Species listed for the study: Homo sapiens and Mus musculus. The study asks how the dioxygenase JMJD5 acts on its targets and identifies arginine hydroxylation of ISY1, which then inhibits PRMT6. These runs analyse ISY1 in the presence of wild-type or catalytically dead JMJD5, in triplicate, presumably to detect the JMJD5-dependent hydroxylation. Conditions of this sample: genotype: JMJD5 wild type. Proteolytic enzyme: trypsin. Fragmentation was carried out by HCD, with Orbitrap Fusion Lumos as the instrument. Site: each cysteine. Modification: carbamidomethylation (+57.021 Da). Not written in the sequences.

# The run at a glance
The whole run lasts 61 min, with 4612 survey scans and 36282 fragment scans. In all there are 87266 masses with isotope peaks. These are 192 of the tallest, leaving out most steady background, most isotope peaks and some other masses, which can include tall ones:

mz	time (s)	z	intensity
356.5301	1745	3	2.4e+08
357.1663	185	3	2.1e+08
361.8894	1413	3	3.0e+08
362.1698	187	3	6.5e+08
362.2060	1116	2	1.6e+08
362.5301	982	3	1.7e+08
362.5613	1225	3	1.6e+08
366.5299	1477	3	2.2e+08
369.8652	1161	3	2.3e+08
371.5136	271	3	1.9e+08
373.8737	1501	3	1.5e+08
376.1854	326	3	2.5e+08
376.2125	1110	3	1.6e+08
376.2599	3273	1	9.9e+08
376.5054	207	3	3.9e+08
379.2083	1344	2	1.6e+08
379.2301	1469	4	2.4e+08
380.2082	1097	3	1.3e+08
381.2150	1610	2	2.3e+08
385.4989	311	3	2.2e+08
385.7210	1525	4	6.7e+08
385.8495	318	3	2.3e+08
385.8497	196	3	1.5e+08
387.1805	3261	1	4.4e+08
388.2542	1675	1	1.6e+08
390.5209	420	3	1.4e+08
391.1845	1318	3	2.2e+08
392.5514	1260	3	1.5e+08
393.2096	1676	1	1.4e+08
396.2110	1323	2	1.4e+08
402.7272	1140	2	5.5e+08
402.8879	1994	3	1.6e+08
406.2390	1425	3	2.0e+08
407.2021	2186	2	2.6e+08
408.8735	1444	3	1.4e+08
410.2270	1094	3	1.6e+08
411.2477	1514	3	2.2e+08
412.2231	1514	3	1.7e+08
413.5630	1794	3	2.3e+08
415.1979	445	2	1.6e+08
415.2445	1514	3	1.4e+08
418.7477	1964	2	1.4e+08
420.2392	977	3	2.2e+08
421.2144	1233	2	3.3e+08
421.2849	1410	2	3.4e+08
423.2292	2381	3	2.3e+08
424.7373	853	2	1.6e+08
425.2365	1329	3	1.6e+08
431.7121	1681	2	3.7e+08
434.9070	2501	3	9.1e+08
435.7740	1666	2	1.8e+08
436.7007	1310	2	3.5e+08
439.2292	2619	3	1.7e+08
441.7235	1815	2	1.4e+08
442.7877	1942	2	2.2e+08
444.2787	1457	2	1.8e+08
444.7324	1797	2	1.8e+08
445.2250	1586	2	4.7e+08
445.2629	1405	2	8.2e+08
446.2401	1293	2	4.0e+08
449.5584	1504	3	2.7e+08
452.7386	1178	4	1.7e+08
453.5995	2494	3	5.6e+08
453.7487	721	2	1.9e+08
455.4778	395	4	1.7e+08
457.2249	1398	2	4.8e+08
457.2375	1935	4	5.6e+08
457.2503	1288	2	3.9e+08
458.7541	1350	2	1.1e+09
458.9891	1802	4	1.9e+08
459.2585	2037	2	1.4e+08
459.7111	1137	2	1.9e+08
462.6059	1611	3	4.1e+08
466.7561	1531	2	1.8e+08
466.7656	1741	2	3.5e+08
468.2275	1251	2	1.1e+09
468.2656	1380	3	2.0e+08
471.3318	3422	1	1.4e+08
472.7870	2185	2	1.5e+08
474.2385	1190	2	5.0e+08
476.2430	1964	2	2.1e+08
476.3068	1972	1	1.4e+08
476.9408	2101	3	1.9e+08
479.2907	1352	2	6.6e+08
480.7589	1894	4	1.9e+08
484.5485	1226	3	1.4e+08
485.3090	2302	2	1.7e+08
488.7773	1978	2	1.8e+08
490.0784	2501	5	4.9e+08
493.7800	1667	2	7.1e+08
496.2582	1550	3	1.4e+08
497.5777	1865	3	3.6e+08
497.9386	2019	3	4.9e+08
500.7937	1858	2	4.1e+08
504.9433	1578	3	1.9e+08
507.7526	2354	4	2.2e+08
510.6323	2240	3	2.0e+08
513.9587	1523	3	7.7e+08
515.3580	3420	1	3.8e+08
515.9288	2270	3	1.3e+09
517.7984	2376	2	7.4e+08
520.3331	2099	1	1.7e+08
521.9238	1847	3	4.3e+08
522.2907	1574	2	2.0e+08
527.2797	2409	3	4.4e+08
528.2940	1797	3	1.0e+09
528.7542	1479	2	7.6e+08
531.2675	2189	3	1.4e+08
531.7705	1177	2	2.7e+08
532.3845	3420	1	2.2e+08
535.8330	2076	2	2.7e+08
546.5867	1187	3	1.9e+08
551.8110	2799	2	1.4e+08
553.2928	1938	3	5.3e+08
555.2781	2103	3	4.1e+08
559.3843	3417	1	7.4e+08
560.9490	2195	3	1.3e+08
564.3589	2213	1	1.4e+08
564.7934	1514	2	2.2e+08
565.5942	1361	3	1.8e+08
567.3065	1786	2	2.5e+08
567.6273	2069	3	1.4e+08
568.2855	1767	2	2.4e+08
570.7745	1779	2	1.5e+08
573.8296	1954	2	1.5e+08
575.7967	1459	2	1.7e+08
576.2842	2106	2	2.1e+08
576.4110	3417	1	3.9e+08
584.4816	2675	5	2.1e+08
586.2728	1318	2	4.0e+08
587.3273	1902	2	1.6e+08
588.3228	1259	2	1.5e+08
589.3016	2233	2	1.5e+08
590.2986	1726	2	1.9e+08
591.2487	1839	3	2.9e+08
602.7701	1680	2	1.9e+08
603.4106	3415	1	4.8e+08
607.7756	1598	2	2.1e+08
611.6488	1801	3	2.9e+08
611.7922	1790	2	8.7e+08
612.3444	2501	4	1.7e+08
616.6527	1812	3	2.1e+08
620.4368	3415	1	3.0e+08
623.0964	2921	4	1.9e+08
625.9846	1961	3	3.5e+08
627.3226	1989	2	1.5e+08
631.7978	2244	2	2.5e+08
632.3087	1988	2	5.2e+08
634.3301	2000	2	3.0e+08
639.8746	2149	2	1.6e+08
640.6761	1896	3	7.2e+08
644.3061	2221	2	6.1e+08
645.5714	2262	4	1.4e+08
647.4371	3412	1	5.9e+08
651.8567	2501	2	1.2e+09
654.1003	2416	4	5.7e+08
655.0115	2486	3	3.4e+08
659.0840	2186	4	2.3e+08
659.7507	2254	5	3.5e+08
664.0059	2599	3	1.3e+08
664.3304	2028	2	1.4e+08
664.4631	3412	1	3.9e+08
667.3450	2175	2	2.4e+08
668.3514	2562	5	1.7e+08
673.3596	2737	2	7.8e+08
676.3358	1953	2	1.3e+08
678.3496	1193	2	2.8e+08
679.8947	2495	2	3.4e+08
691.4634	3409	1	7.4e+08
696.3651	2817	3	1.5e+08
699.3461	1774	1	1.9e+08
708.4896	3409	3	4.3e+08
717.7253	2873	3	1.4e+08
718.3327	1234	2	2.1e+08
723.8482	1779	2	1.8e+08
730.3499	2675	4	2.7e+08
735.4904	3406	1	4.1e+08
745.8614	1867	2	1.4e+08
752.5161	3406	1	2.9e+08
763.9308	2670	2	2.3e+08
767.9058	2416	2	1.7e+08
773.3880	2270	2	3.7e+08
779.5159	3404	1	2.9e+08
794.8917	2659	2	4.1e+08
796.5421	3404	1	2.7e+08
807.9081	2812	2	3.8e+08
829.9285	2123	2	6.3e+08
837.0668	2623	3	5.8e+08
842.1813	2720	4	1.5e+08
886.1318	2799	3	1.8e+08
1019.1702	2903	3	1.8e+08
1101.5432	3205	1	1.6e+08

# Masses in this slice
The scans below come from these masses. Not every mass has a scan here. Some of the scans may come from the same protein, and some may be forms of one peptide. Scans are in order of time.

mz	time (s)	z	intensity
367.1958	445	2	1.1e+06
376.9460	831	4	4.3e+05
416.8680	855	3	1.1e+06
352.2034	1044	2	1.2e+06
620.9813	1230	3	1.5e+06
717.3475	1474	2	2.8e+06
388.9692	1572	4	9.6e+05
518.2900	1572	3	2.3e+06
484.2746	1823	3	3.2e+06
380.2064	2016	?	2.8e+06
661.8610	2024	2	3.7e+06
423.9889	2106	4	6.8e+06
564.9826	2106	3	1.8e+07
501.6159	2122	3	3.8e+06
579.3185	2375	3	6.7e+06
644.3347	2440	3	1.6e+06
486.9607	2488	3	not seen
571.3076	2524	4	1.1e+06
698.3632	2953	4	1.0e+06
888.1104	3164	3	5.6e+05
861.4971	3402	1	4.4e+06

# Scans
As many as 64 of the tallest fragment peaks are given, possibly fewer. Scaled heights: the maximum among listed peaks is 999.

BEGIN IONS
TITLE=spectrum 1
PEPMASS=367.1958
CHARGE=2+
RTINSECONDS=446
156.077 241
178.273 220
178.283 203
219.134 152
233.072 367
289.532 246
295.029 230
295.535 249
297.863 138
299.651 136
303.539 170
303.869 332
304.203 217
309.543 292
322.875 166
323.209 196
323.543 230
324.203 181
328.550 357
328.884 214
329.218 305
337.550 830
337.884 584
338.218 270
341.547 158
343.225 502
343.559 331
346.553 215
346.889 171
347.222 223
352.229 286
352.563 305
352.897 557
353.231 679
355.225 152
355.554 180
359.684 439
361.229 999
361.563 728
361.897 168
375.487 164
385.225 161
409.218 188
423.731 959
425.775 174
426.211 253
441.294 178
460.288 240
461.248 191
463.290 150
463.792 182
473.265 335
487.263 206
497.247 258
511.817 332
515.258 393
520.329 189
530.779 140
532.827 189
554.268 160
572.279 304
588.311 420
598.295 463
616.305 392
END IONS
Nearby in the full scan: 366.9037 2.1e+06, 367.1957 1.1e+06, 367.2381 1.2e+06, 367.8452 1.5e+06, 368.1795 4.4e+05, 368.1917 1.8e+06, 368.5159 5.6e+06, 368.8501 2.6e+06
Annotation: 219.134 -> y2 +TV, 515.258 -> b5, 616.305 -> b6 +T, 497.247 -> b5-H2O, 598.295 -> b6-H2O, 299.651 -> b6-H2O 2+, 487.263 -> a5, 588.311 -> a6
Top hit: AGRETTV
How sure: 0.80

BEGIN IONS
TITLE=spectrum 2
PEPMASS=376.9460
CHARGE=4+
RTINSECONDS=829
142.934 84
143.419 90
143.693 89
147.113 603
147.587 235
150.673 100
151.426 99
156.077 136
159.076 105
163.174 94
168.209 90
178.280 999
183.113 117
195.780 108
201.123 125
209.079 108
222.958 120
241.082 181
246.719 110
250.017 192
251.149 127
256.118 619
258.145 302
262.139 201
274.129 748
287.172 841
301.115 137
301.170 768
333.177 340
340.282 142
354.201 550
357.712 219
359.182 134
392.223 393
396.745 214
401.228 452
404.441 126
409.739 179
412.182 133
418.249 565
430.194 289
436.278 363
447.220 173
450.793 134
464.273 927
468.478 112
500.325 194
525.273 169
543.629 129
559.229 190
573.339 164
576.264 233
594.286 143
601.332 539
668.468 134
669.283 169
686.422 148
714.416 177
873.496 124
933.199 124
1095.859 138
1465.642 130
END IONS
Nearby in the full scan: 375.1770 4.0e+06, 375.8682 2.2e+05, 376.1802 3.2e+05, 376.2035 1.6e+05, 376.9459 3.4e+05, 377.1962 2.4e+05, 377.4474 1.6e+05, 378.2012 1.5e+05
Annotation: 147.113 -> y1 +K, 333.177 -> y3 +GE, 447.220 -> y4 +N, 576.264 -> y5 +E, 147.587 -> b2 2+ +RH, 464.273 -> b4 +GL, 601.332 -> b5 +H, 301.170 -> b5 2+, 714.416 -> b6 +L, 357.712 -> b6 2+, 401.228 -> b7 2+ +S, 258.145 -> y2-H2O, 430.194 -> y4-NH3, 392.223 -> b7-H2O 2+, 436.278 -> a4, 573.339 -> a5, 686.422 -> a6, 301.115 -> ENG internal
Top hit: RHGLHLSQENGEK
How sure: 0.99

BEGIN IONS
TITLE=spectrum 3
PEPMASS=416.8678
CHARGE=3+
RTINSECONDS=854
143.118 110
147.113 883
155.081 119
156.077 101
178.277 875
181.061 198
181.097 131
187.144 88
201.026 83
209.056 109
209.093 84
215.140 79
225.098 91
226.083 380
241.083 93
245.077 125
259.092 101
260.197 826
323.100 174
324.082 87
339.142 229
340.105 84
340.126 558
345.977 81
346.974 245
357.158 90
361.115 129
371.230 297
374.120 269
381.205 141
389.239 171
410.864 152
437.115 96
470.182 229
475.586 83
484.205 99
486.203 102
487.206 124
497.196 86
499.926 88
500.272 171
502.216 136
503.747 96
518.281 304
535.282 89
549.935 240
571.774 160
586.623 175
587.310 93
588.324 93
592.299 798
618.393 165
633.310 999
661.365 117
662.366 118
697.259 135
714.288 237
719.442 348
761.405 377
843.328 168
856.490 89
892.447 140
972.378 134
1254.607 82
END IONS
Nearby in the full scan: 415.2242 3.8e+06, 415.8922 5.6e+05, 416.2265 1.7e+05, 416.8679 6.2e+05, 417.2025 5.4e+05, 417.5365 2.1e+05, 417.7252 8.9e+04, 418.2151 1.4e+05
Annotation: 147.113 -> y1 +K, 260.197 -> y2 +I, 389.239 -> y3 +E, 518.281 -> y4 +E, 633.310 -> y5 +D, 761.405 -> y6 +K, 381.205 -> y6 2+, 892.447 -> y7 +M, 503.747 -> y8 2+ +N, 371.230 -> y3-H2O, 500.272 -> y4-H2O, 225.098 -> b2-H2O, 226.083 -> b2-NH3, 339.142 -> b3-H2O, 340.126 -> b3-NH3, 470.182 -> b4-H2O, 714.288 -> b6-NH3, 843.328 -> b7-NH3, 972.378 -> b8-NH3, 486.203 -> b8-H2O 2+, 410.864 -> precursor-H2O 3+, 241.083 -> EE-H2O internal, 245.077 -> DE internal, 259.092 -> EE internal, 374.120 -> DEE internal, 487.206 -> DEEI internal, 502.216 -> KDEE internal
Top hit: QNNMKDEEIK
How sure: 0.99

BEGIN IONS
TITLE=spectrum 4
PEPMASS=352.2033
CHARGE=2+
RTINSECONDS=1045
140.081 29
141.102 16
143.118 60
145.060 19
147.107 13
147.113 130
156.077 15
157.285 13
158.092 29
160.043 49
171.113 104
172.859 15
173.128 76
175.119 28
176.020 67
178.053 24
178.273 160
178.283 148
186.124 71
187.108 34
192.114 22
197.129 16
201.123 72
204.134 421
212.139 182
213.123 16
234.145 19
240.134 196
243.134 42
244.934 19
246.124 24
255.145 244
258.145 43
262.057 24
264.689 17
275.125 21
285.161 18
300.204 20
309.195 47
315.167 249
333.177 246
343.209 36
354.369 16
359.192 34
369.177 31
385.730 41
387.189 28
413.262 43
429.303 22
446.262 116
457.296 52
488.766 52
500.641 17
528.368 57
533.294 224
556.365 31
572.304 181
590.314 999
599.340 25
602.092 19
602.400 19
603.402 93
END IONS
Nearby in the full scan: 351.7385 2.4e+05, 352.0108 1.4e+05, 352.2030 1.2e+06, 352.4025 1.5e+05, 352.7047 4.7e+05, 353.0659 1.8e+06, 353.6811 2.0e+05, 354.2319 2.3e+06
Annotation: 147.113 -> y1 +K, 204.134 -> y2 +G, 333.177 -> y3 +E, 446.262 -> y4 +L, 533.294 -> y5 +S, 590.314 -> y6 +G, 171.113 -> b2 +IG, 258.145 -> b3 +S, 186.124 -> y2-H2O, 187.108 -> y2-NH3, 315.167 -> y3-H2O, 572.304 -> y6-H2O, 240.134 -> b3-H2O, 143.118 -> a2, 145.060 -> GS internal, 173.128 -> SL-CO internal, 201.123 -> SL internal, 243.134 -> LE internal, 387.189 -> GSLE internal
Top hit: IGSLEGK
How sure: 0.90
Other candidates: LGSIEGK 0.10
Leucine and isoleucine cannot be told apart here.

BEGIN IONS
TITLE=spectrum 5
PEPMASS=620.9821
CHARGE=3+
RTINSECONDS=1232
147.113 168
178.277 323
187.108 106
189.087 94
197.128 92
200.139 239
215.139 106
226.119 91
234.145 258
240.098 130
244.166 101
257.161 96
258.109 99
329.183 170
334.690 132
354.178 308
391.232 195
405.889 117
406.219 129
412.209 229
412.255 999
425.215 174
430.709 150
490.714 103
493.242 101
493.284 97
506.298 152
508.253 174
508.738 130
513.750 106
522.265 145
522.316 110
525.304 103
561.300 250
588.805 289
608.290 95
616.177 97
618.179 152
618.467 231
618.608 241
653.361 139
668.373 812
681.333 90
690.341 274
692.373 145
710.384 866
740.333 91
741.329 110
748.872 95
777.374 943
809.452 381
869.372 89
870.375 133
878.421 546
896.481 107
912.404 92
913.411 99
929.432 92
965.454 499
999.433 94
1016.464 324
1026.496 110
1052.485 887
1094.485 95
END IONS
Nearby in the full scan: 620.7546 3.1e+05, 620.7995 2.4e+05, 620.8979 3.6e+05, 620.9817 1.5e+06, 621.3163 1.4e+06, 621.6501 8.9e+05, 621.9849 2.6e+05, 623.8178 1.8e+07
Annotation: 147.113 -> y1 +K, 234.145 -> y2 +S, 561.300 -> y5 +NNV, 690.341 -> y6 +E, 777.374 -> y7 +S, 878.421 -> y8 +T, 965.454 -> y9 +S, 1052.485 -> y10 +S, 200.139 -> b2 +AK, 329.183 -> b3 +E, 525.304 -> b5 +PV, 653.361 -> b7 +GA, 710.384 -> b8 +G, 809.452 -> b9 +V, 896.481 -> b10 +S, 430.709 -> y8-H2O 2+, 692.373 -> b8-H2O, 187.108 -> VS internal, 189.087 -> ST internal, 197.128 -> PV internal
Top hit: AKEPVGAGVSSTSENNVSK
How sure: 0.99

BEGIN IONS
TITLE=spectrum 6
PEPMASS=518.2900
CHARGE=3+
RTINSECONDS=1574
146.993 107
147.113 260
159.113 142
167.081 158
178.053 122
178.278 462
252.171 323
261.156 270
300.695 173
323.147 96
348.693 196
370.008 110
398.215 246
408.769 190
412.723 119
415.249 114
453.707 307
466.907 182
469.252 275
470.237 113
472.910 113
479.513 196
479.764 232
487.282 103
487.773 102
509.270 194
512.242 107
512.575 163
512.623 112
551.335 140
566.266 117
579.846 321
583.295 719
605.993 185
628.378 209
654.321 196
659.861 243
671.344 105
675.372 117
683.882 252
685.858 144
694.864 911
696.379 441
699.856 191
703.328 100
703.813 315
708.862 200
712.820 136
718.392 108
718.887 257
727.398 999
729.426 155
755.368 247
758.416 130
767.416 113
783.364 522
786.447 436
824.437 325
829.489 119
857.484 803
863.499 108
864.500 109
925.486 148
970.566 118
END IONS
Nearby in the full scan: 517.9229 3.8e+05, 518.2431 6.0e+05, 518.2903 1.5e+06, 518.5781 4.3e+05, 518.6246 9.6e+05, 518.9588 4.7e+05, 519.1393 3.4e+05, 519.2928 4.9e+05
Annotation: 147.113 -> y1 +K, 261.156 -> y2 +N, 398.215 -> y3 +H, 469.252 -> y4 +A, 583.295 -> y5 +N, 696.379 -> y6 +L, 348.693 -> y6 2+, 767.416 -> y7 +A, 824.437 -> y8 +G, 412.723 -> y8 2+, 925.486 -> y9 +T, 683.882 -> y13 2+, 727.398 -> y14 2+ +S, 628.378 -> b6, 729.426 -> b7 +T, 786.447 -> b8 +G, 857.484 -> b9 +A, 970.566 -> b10 +L, 566.266 -> y5-NH3, 675.372 -> y13-NH3 2+, 718.392 -> y14-H2O 2+, 718.887 -> y14-NH3 2+, 159.113 -> a2, 829.489 -> a9, 323.147 -> NAH internal
Top hit: VSARTLTGALNAHNK
How sure: 0.99

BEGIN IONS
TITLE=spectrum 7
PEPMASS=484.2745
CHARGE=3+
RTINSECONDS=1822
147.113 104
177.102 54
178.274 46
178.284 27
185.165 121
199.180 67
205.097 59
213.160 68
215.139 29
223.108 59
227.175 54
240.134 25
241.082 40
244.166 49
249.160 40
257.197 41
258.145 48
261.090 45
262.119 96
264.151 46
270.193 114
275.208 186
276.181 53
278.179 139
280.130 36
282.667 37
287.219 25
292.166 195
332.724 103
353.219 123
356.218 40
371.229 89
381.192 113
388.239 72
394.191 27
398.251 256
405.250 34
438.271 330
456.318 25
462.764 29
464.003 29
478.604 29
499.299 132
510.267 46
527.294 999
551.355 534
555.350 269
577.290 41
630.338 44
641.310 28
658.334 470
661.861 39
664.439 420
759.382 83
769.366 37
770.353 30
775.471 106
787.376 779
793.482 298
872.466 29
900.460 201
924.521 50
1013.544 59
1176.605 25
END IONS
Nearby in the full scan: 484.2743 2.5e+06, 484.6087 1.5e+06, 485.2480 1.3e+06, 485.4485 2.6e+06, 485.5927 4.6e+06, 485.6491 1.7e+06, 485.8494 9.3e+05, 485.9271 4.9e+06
Annotation: 147.113 -> y1 +K, 275.208 -> y2 +K, 438.271 -> y3 +Y, 551.355 -> y4 +L, 276.181 -> y4 2+, 664.439 -> y5 +I, 332.724 -> y5 2+, 793.482 -> y6 +E, 924.521 -> y7 +M, 462.764 -> y7 2+, 270.193 -> b2 +RL, 398.251 -> b3 +Q, 527.294 -> b4 +E, 264.151 -> b4 2+, 658.334 -> b5 +M, 787.376 -> b6 +E, 394.191 -> b6 2+, 900.460 -> b7 +I, 1013.544 -> b8 +L, 1176.605 -> b9 +Y, 257.197 -> y2-H2O, 775.471 -> y6-H2O, 388.239 -> y6-H2O 2+, 510.267 -> b4-NH3, 641.310 -> b5-NH3, 769.366 -> b6-H2O, 770.353 -> b6-NH3, 499.299 -> a4, 630.338 -> a5, 759.382 -> a6, 872.466 -> a7, 199.180 -> IL-CO internal, 227.175 -> IL internal, 261.090 -> EM internal, 292.166 -> YK internal, 356.218 -> EIL internal, 405.250 -> LYK internal
Top hit: RLQEMEILYKK
How sure: 0.99

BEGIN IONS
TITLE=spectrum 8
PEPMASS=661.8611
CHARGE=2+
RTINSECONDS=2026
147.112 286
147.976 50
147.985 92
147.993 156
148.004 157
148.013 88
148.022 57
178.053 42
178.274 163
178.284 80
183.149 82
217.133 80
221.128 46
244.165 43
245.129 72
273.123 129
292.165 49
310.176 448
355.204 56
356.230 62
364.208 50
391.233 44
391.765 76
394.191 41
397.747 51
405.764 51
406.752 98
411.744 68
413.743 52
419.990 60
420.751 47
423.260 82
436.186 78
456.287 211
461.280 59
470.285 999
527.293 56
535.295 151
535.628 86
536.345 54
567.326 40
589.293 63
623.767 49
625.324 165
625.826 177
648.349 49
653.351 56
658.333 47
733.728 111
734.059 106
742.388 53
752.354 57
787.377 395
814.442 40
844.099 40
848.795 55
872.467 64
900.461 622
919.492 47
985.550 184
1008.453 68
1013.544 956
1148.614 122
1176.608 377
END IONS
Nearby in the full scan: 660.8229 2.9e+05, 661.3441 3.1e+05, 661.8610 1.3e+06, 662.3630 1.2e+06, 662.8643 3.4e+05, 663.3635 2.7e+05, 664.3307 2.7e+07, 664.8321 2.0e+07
Compared with scan 7, the neutral mass is about 128.09 Da lighter. The peaks in common include scan 7's b4, b5, b6, b6 2+, b7, b8, b9 and y1. Moved by the same mass: that scan's y3 to 310.176 (y2 here), y4 to 423.260 (y3 here), y5 to 536.345 (y4 here).
Annotation: 147.112 -> y1 +K, 310.176 -> y2 +Y, 423.260 -> y3 +L, 536.345 -> y4 +I, 527.293 -> b4, 658.333 -> b5 +M, 787.377 -> b6 +E, 394.191 -> b6 2+, 900.461 -> b7 +I, 1013.544 -> b8 +L, 1176.608 -> b9 +Y, 292.165 -> y2-H2O, 872.467 -> a7, 985.550 -> a8, 1148.614 -> a9, 653.351 -> precursor-NH3 2+
Top hit: RLQEMEILYK
How sure: 0.99

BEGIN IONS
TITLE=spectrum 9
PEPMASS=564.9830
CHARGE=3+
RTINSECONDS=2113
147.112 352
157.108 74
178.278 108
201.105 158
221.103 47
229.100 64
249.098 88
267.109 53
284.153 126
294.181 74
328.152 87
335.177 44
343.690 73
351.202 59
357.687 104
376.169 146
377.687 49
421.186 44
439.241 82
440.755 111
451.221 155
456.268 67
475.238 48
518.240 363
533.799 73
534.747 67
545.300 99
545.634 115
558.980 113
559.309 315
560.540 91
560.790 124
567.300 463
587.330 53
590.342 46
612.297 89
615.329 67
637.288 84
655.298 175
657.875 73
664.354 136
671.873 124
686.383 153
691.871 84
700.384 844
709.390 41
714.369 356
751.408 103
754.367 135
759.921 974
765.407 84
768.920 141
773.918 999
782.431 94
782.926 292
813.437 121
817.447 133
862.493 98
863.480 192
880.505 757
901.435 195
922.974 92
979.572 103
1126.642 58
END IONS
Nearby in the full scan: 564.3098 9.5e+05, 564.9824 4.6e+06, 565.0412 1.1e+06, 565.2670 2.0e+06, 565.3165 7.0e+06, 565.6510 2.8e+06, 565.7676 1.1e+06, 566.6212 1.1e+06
Annotation: 147.112 -> y1 +K, 294.181 -> y2 +F, 351.202 -> y3 +G, 880.505 -> y7, 440.755 -> y7 2+, 979.572 -> y8 +V, 1126.642 -> y9 +F, 768.920 -> y13 2+, 439.241 -> b4, 567.300 -> b5 +Q, 284.153 -> b5 2+, 714.369 -> b6 +F, 357.687 -> b6 2+, 813.437 -> b7 +V, 533.799 -> b9 2+ +PR, 590.342 -> b10 2+ +L, 671.873 -> b11 2+ +Y, 700.384 -> b12 2+ +G, 773.918 -> b13 2+ +F, 863.480 -> y7-NH3, 691.871 -> b12-NH3 2+, 765.407 -> b13-NH3 2+, 558.980 -> precursor-H2O 3+, 559.309 -> precursor-NH3 3+, 587.330 -> PRLYG internal
Top hit: RPANQFVPRLYGFK
How sure: 0.99

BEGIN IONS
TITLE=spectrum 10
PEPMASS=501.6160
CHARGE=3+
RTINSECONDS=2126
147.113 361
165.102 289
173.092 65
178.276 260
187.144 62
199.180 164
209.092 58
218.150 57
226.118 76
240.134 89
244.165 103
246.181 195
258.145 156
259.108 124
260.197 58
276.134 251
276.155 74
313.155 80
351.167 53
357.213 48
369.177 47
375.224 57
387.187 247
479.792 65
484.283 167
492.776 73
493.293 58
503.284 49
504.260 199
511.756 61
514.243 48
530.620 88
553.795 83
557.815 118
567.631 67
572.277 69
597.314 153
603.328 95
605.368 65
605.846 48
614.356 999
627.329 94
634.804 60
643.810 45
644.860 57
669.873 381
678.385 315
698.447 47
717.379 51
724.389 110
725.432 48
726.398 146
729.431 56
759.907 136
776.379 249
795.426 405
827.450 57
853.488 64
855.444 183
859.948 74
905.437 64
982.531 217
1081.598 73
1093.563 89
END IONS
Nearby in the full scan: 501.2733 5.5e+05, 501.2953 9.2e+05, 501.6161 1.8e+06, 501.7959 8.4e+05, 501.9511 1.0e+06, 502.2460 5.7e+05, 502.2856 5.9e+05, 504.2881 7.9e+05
Annotation: 147.113 -> y1 +K, 246.181 -> y2 +V, 375.224 -> y3 +E, 503.284 -> y4 +Q, 493.293 -> y8 2+, 557.815 -> y9 2+ +E, 614.356 -> y10 2+ +L, 678.385 -> y11 2+ +Q, 276.134 -> b2 +FQ, 357.213 -> y3-H2O, 484.283 -> y8-H2O 2+, 605.846 -> y10-NH3 2+, 259.108 -> b2-NH3
Top hit: FQLERVNLQEVK
How sure: 0.99

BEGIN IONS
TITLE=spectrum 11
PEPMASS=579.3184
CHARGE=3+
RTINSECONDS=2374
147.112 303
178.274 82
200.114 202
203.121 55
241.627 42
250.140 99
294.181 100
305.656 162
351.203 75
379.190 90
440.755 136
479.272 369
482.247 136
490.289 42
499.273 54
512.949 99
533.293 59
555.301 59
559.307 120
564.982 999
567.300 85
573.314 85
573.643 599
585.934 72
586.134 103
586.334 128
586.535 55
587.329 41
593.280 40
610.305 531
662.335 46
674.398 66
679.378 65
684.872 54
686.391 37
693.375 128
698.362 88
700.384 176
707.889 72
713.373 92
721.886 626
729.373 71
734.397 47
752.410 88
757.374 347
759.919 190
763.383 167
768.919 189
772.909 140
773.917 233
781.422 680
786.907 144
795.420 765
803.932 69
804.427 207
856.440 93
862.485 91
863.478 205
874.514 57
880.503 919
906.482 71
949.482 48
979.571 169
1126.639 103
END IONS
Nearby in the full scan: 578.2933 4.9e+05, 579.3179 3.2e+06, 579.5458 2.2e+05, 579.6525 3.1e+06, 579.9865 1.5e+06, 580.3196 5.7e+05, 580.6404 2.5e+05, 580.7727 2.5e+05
Compared with scan 9, the neutral mass is about 43.01 Da heavier. The peaks in common include scan 9's y1, y2, y3, y7, y7 2+, y8, y9 and y13 2+. Moved by the same mass, divided by the ion's charge: scan 9's b4 to 482.247, b5 to 610.305, b5 2+ to 305.656, b6 to 757.374, b6 2+ to 379.190.
Annotation: 147.112 -> y1 +K, 294.181 -> y2 +F, 351.203 -> y3 +G, 880.503 -> y7, 440.755 -> y7 2+, 979.571 -> y8 +V, 490.289 -> y8 2+, 1126.639 -> y9 +F, 684.872 -> y11 2+ +NQ, 768.919 -> y13 2+ +PA, 512.949 -> y13 3+, 200.114 -> b1 +[Carbamyl]-R, 482.247 -> b4 +PAN, 241.627 -> b4 2+, 610.305 -> b5 +Q, 305.656 -> b5 2+, 757.374 -> b6 +F, 379.190 -> b6 2+, 856.440 -> b7 +V, 555.301 -> b9 2+ +PR, 693.375 -> b11 2+ +LY, 721.886 -> b12 2+ +G, 795.420 -> b13 2+ +F, 863.478 -> y7-NH3, 593.280 -> b5-NH3, 713.373 -> b12-NH3 2+, 786.907 -> b13-NH3 2+, 573.314 -> precursor-H2O 3+, 573.643 -> precursor-NH3 3+, 587.329 -> PRLYG internal, 734.397 -> PRLYGF internal
Top hit: [Carbamyl]-RPANQFVPRLYGFK
How sure: 0.85

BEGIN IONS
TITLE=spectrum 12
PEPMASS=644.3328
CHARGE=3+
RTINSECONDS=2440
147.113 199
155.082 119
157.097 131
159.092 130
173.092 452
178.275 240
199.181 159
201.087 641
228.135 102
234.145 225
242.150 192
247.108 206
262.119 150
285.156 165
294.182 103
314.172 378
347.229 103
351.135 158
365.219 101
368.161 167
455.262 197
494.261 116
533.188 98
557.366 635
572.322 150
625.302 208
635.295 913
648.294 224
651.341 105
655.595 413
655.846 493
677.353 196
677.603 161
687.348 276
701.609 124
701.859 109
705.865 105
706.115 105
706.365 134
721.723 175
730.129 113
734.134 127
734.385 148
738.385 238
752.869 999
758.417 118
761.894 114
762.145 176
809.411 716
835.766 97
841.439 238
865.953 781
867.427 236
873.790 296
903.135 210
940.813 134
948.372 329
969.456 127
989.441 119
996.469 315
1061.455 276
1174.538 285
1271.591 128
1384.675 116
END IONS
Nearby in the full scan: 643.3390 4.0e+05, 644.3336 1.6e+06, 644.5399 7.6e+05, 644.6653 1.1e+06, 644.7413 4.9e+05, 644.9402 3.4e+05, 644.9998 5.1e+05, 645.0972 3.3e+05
Annotation: 147.113 -> y1 +K, 234.145 -> y2 +S, 347.229 -> y3 +L, 557.366 -> y5 +PL, 572.322 -> y10 2+, 687.348 -> y12 2+ +DD, 752.869 -> y13 2+ +M, 809.411 -> y14 2+ +I, 865.953 -> y15 2+ +L, 201.087 -> b2 +AE, 314.172 -> b3 +L, 173.092 -> a2
Top hit: AELIMDDDRTVDPLLSK
How sure: 0.99

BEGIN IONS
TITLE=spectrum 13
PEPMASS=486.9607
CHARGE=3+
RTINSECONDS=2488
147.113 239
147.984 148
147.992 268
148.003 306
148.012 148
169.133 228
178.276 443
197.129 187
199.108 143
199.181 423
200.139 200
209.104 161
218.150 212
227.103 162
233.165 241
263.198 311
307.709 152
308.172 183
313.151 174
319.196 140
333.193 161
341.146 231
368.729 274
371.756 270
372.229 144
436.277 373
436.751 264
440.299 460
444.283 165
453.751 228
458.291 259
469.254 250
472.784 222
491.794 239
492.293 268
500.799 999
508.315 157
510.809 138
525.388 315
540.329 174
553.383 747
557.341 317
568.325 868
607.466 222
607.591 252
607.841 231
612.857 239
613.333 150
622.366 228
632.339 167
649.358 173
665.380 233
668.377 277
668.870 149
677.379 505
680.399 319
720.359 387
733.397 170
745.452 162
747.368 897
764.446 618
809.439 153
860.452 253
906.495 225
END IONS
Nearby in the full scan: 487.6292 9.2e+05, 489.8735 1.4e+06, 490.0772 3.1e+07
Annotation: 147.113 -> y1 +K, 508.315 -> y4 +TLF, 680.399 -> y6 +TA, 809.439 -> y7 +E, 906.495 -> y8 +P, 453.751 -> y8 2+, 440.299 -> b4, 553.383 -> b5 +I, 525.388 -> a5
Top hit: IRGIIPETATLFK
How sure: 0.90

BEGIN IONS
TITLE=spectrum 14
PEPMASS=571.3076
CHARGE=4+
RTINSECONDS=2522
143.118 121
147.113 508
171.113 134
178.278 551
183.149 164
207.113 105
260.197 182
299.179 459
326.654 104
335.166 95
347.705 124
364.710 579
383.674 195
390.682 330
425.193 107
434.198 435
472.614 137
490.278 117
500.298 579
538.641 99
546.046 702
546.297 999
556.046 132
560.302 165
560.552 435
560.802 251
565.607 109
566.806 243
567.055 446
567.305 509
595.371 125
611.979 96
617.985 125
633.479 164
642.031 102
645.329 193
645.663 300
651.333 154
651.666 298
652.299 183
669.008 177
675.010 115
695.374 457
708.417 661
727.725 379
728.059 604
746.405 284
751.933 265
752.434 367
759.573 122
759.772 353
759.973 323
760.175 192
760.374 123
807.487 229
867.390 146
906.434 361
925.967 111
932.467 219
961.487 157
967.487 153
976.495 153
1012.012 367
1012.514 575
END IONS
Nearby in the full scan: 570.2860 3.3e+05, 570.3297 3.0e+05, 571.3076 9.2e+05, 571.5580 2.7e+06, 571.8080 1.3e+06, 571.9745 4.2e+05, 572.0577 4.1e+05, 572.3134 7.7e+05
Annotation: 147.113 -> y1 +K, 260.197 -> y2 +L, 595.371 -> y10 2+, 708.417 -> y12 2+ +PE, 472.614 -> y12 3+, 751.933 -> y13 2+ +S, 642.031 -> y16 3+ +RHQ, 695.374 -> y17 3+ +C, 727.725 -> y18 3+ +P, 546.046 -> y18 4+, 652.299 -> b5, 326.654 -> b5 2+, 390.682 -> b6 2+ +Q, 867.390 -> b7 +S, 434.198 -> b7 2+, 925.967 -> b15 2+, 976.495 -> b16 2+ +T, 651.333 -> b16 3+, 1012.012 -> b17 2+ +A, 675.010 -> b17 3+, 425.193 -> b7-H2O 2+, 967.487 -> b16-H2O 2+, 171.113 -> a2, 566.806 -> precursor-H2O 4+, 567.055 -> precursor-NH3 4+, 546.297 -> y18 4+ isotope, 567.305 -> precursor-NH3 4+ isotope, 651.666 -> b16 3+ isotope, 728.059 -> y18 3+ isotope, 752.434 -> y13 2+ isotope, 1012.514 -> b17 2+ isotope
Top hit: TPCRHQSPEIVREFLTALK
How sure: 0.99

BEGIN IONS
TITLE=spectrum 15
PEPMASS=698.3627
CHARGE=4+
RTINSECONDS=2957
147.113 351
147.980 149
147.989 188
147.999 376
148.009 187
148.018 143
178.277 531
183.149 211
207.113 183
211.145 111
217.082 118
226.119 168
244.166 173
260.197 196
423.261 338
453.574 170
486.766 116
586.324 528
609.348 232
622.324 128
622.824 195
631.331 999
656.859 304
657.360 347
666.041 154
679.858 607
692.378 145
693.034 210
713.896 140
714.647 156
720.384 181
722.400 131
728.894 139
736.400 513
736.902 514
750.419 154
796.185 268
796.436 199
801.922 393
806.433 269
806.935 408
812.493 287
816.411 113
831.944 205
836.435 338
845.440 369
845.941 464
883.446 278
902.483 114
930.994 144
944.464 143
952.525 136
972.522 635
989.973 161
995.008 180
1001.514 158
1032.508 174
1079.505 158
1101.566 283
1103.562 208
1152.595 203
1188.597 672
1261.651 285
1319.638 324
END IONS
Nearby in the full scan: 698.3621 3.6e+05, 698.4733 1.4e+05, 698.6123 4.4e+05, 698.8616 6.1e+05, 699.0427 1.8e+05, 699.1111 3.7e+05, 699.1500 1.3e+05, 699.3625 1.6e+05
Annotation: 147.113 -> y1 +K, 260.197 -> y2 +I, 423.261 -> y3 +Y, 586.324 -> y4 +Y, 812.493 -> y6 +LL, 972.522 -> y7 +C, 486.766 -> y7 2+, 1101.566 -> y8 +E, 1188.597 -> y9 +S, 1319.638 -> y10 +M, 1261.651 -> b11, 631.331 -> b11 2+, 679.858 -> b12 2+ +P, 453.574 -> b12 3+, 736.400 -> b13 2+ +L, 801.922 -> b14 2+ +M, 845.440 -> b15 2+ +S, 989.973 -> b17 2+ +EC, 622.324 -> b11-H2O 2+, 622.824 -> b11-NH3 2+, 836.435 -> b15-H2O 2+, 183.149 -> PL-CO internal, 211.145 -> PL internal, 217.082 -> SE internal, 736.902 -> b13 2+ isotope, 845.941 -> b15 2+ isotope
Top hit: KTPHLVNLNEDPLMSECLLYYIK
How sure: 0.99

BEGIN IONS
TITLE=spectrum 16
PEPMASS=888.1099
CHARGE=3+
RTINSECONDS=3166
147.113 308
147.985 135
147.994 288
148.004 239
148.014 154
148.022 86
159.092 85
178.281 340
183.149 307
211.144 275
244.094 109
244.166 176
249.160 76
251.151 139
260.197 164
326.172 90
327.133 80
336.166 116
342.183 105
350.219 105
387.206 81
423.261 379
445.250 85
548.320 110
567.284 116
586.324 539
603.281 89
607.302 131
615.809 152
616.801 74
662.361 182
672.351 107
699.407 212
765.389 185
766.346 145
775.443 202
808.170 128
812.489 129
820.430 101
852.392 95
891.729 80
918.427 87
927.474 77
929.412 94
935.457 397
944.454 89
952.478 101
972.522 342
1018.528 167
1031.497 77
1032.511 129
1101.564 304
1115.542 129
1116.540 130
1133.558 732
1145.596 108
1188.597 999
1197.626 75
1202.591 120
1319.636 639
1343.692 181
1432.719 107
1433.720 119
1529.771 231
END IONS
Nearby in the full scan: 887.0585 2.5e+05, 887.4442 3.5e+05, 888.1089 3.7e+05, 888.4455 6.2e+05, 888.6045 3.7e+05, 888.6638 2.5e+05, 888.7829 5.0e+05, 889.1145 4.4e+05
Compared with scan 15, the neutral mass is about 128.11 Da lighter. The peaks in common include scan 15's y2, y3, y4, y6, y7, y8, y9 and y10. Shifted by that mass, divided by the ion's charge: scan 15's b11 to 1133.558 (b10 here), b11 2+ to 567.284 (b10 2+ here), b12 2+ to 615.809 (b11 2+ here), b13 2+ to 672.351 (b12 2+ here).
Annotation: 147.113 -> y1 +K, 260.197 -> y2 +I, 423.261 -> y3 +Y, 586.324 -> y4 +Y, 699.407 -> y5 +L, 812.489 -> y6 +L, 972.522 -> y7 +C, 1101.564 -> y8 +E, 1188.597 -> y9 +S, 1319.636 -> y10 +M, 1432.719 -> y11 +L, 1529.771 -> y12 +P, 765.389 -> y12 2+, 944.454 -> y15 2+ +NED, 336.166 -> b3 +TPH, 548.320 -> b5 +LV, 662.361 -> b6 +N, 775.443 -> b7 +L, 445.250 -> b8 2+ +N, 1018.528 -> b9 +E, 1133.558 -> b10 +D, 567.284 -> b10 2+, 615.809 -> b11 2+ +P, 1343.692 -> b12 +L, 672.351 -> b12 2+, 1115.542 -> b10-H2O, 1116.540 -> b10-NH3, 607.302 -> b11-NH3 2+, 183.149 -> PL-CO internal, 211.144 -> PL internal, 244.094 -> NE internal, 251.151 -> HL internal, 326.172 -> DPL internal, 327.133 -> YY internal, 342.183 -> PLM internal, 350.219 -> HLV internal, 387.206 -> CLL internal, 1433.720 -> y11 isotope
Top hit: TPHLVNLNEDPLMSECLLYYIK
How sure: 0.99

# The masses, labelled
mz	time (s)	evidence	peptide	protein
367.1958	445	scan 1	AGRETTV (uncertain)	KIF1B (or a close relative), if the peptide is right
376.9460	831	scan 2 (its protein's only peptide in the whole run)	RHGLHLSQENGEK	DEPDC1 (rests on one peptide)
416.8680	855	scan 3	QNNMKDEEIK	KIF1B (or a close relative)
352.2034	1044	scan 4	IGSLEGK	PIK3C3 (or a close relative)
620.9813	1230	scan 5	AKEPVGAGVSSTSENNVSK	KIF1B
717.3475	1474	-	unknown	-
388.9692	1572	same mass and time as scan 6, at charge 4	VSARTLTGALNAHNK	WDR11
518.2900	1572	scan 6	VSARTLTGALNAHNK	WDR11
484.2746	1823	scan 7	RLQEMEILYKK	KIF1B (or a close relative)
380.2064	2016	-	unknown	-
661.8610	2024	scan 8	RLQEMEILYK	KIF1B (or a close relative)
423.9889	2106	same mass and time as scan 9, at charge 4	RPANQFVPRLYGFK	CSNK2B
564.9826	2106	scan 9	RPANQFVPRLYGFK	CSNK2B
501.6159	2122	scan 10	FQLERVNLQEVK	WDR11
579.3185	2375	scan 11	[Carbamyl]-RPANQFVPRLYGFK	CSNK2B
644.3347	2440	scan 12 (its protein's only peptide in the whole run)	AELIMDDDRTVDPLLSK	MAP9 (rests on one peptide)
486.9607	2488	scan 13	IRGIIPETATLFK	PIK3C3
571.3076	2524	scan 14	TPCRHQSPEIVREFLTALK	CRCP
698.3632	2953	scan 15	KTPHLVNLNEDPLMSECLLYYIK	KIF1B (or a close relative)
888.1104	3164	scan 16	TPHLVNLNEDPLMSECLLYYIK	KIF1B (or a close relative)
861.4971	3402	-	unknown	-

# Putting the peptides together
- Scans 3, 5, 7, 8, 15 and 16: 6 peptides of Isoform 3 of Kinesin-like protein KIF1B (KIF1B, O60333-3). These scans cover residues 484-506, 635-645, 836-845 and 874-892 of its 1153 residues. 5 of the peptides could also come from a close relative. Scan 1 may belong here too.
- Scans 4 and 13: 2 peptides of Phosphatidylinositol 3-kinase catalytic subunit type 3 (PIK3C3, Q8NEB9). These scans cover residues 23-29 and 601-613 of its 887 residues. 1 of the peptides could also come from a close relative.
- Scans 6 and 10: 2 peptides of WD repeat-containing protein 11 (WDR11, Q9BZH6). These scans cover residues 10-24 and 979-990 of its 1224 residues.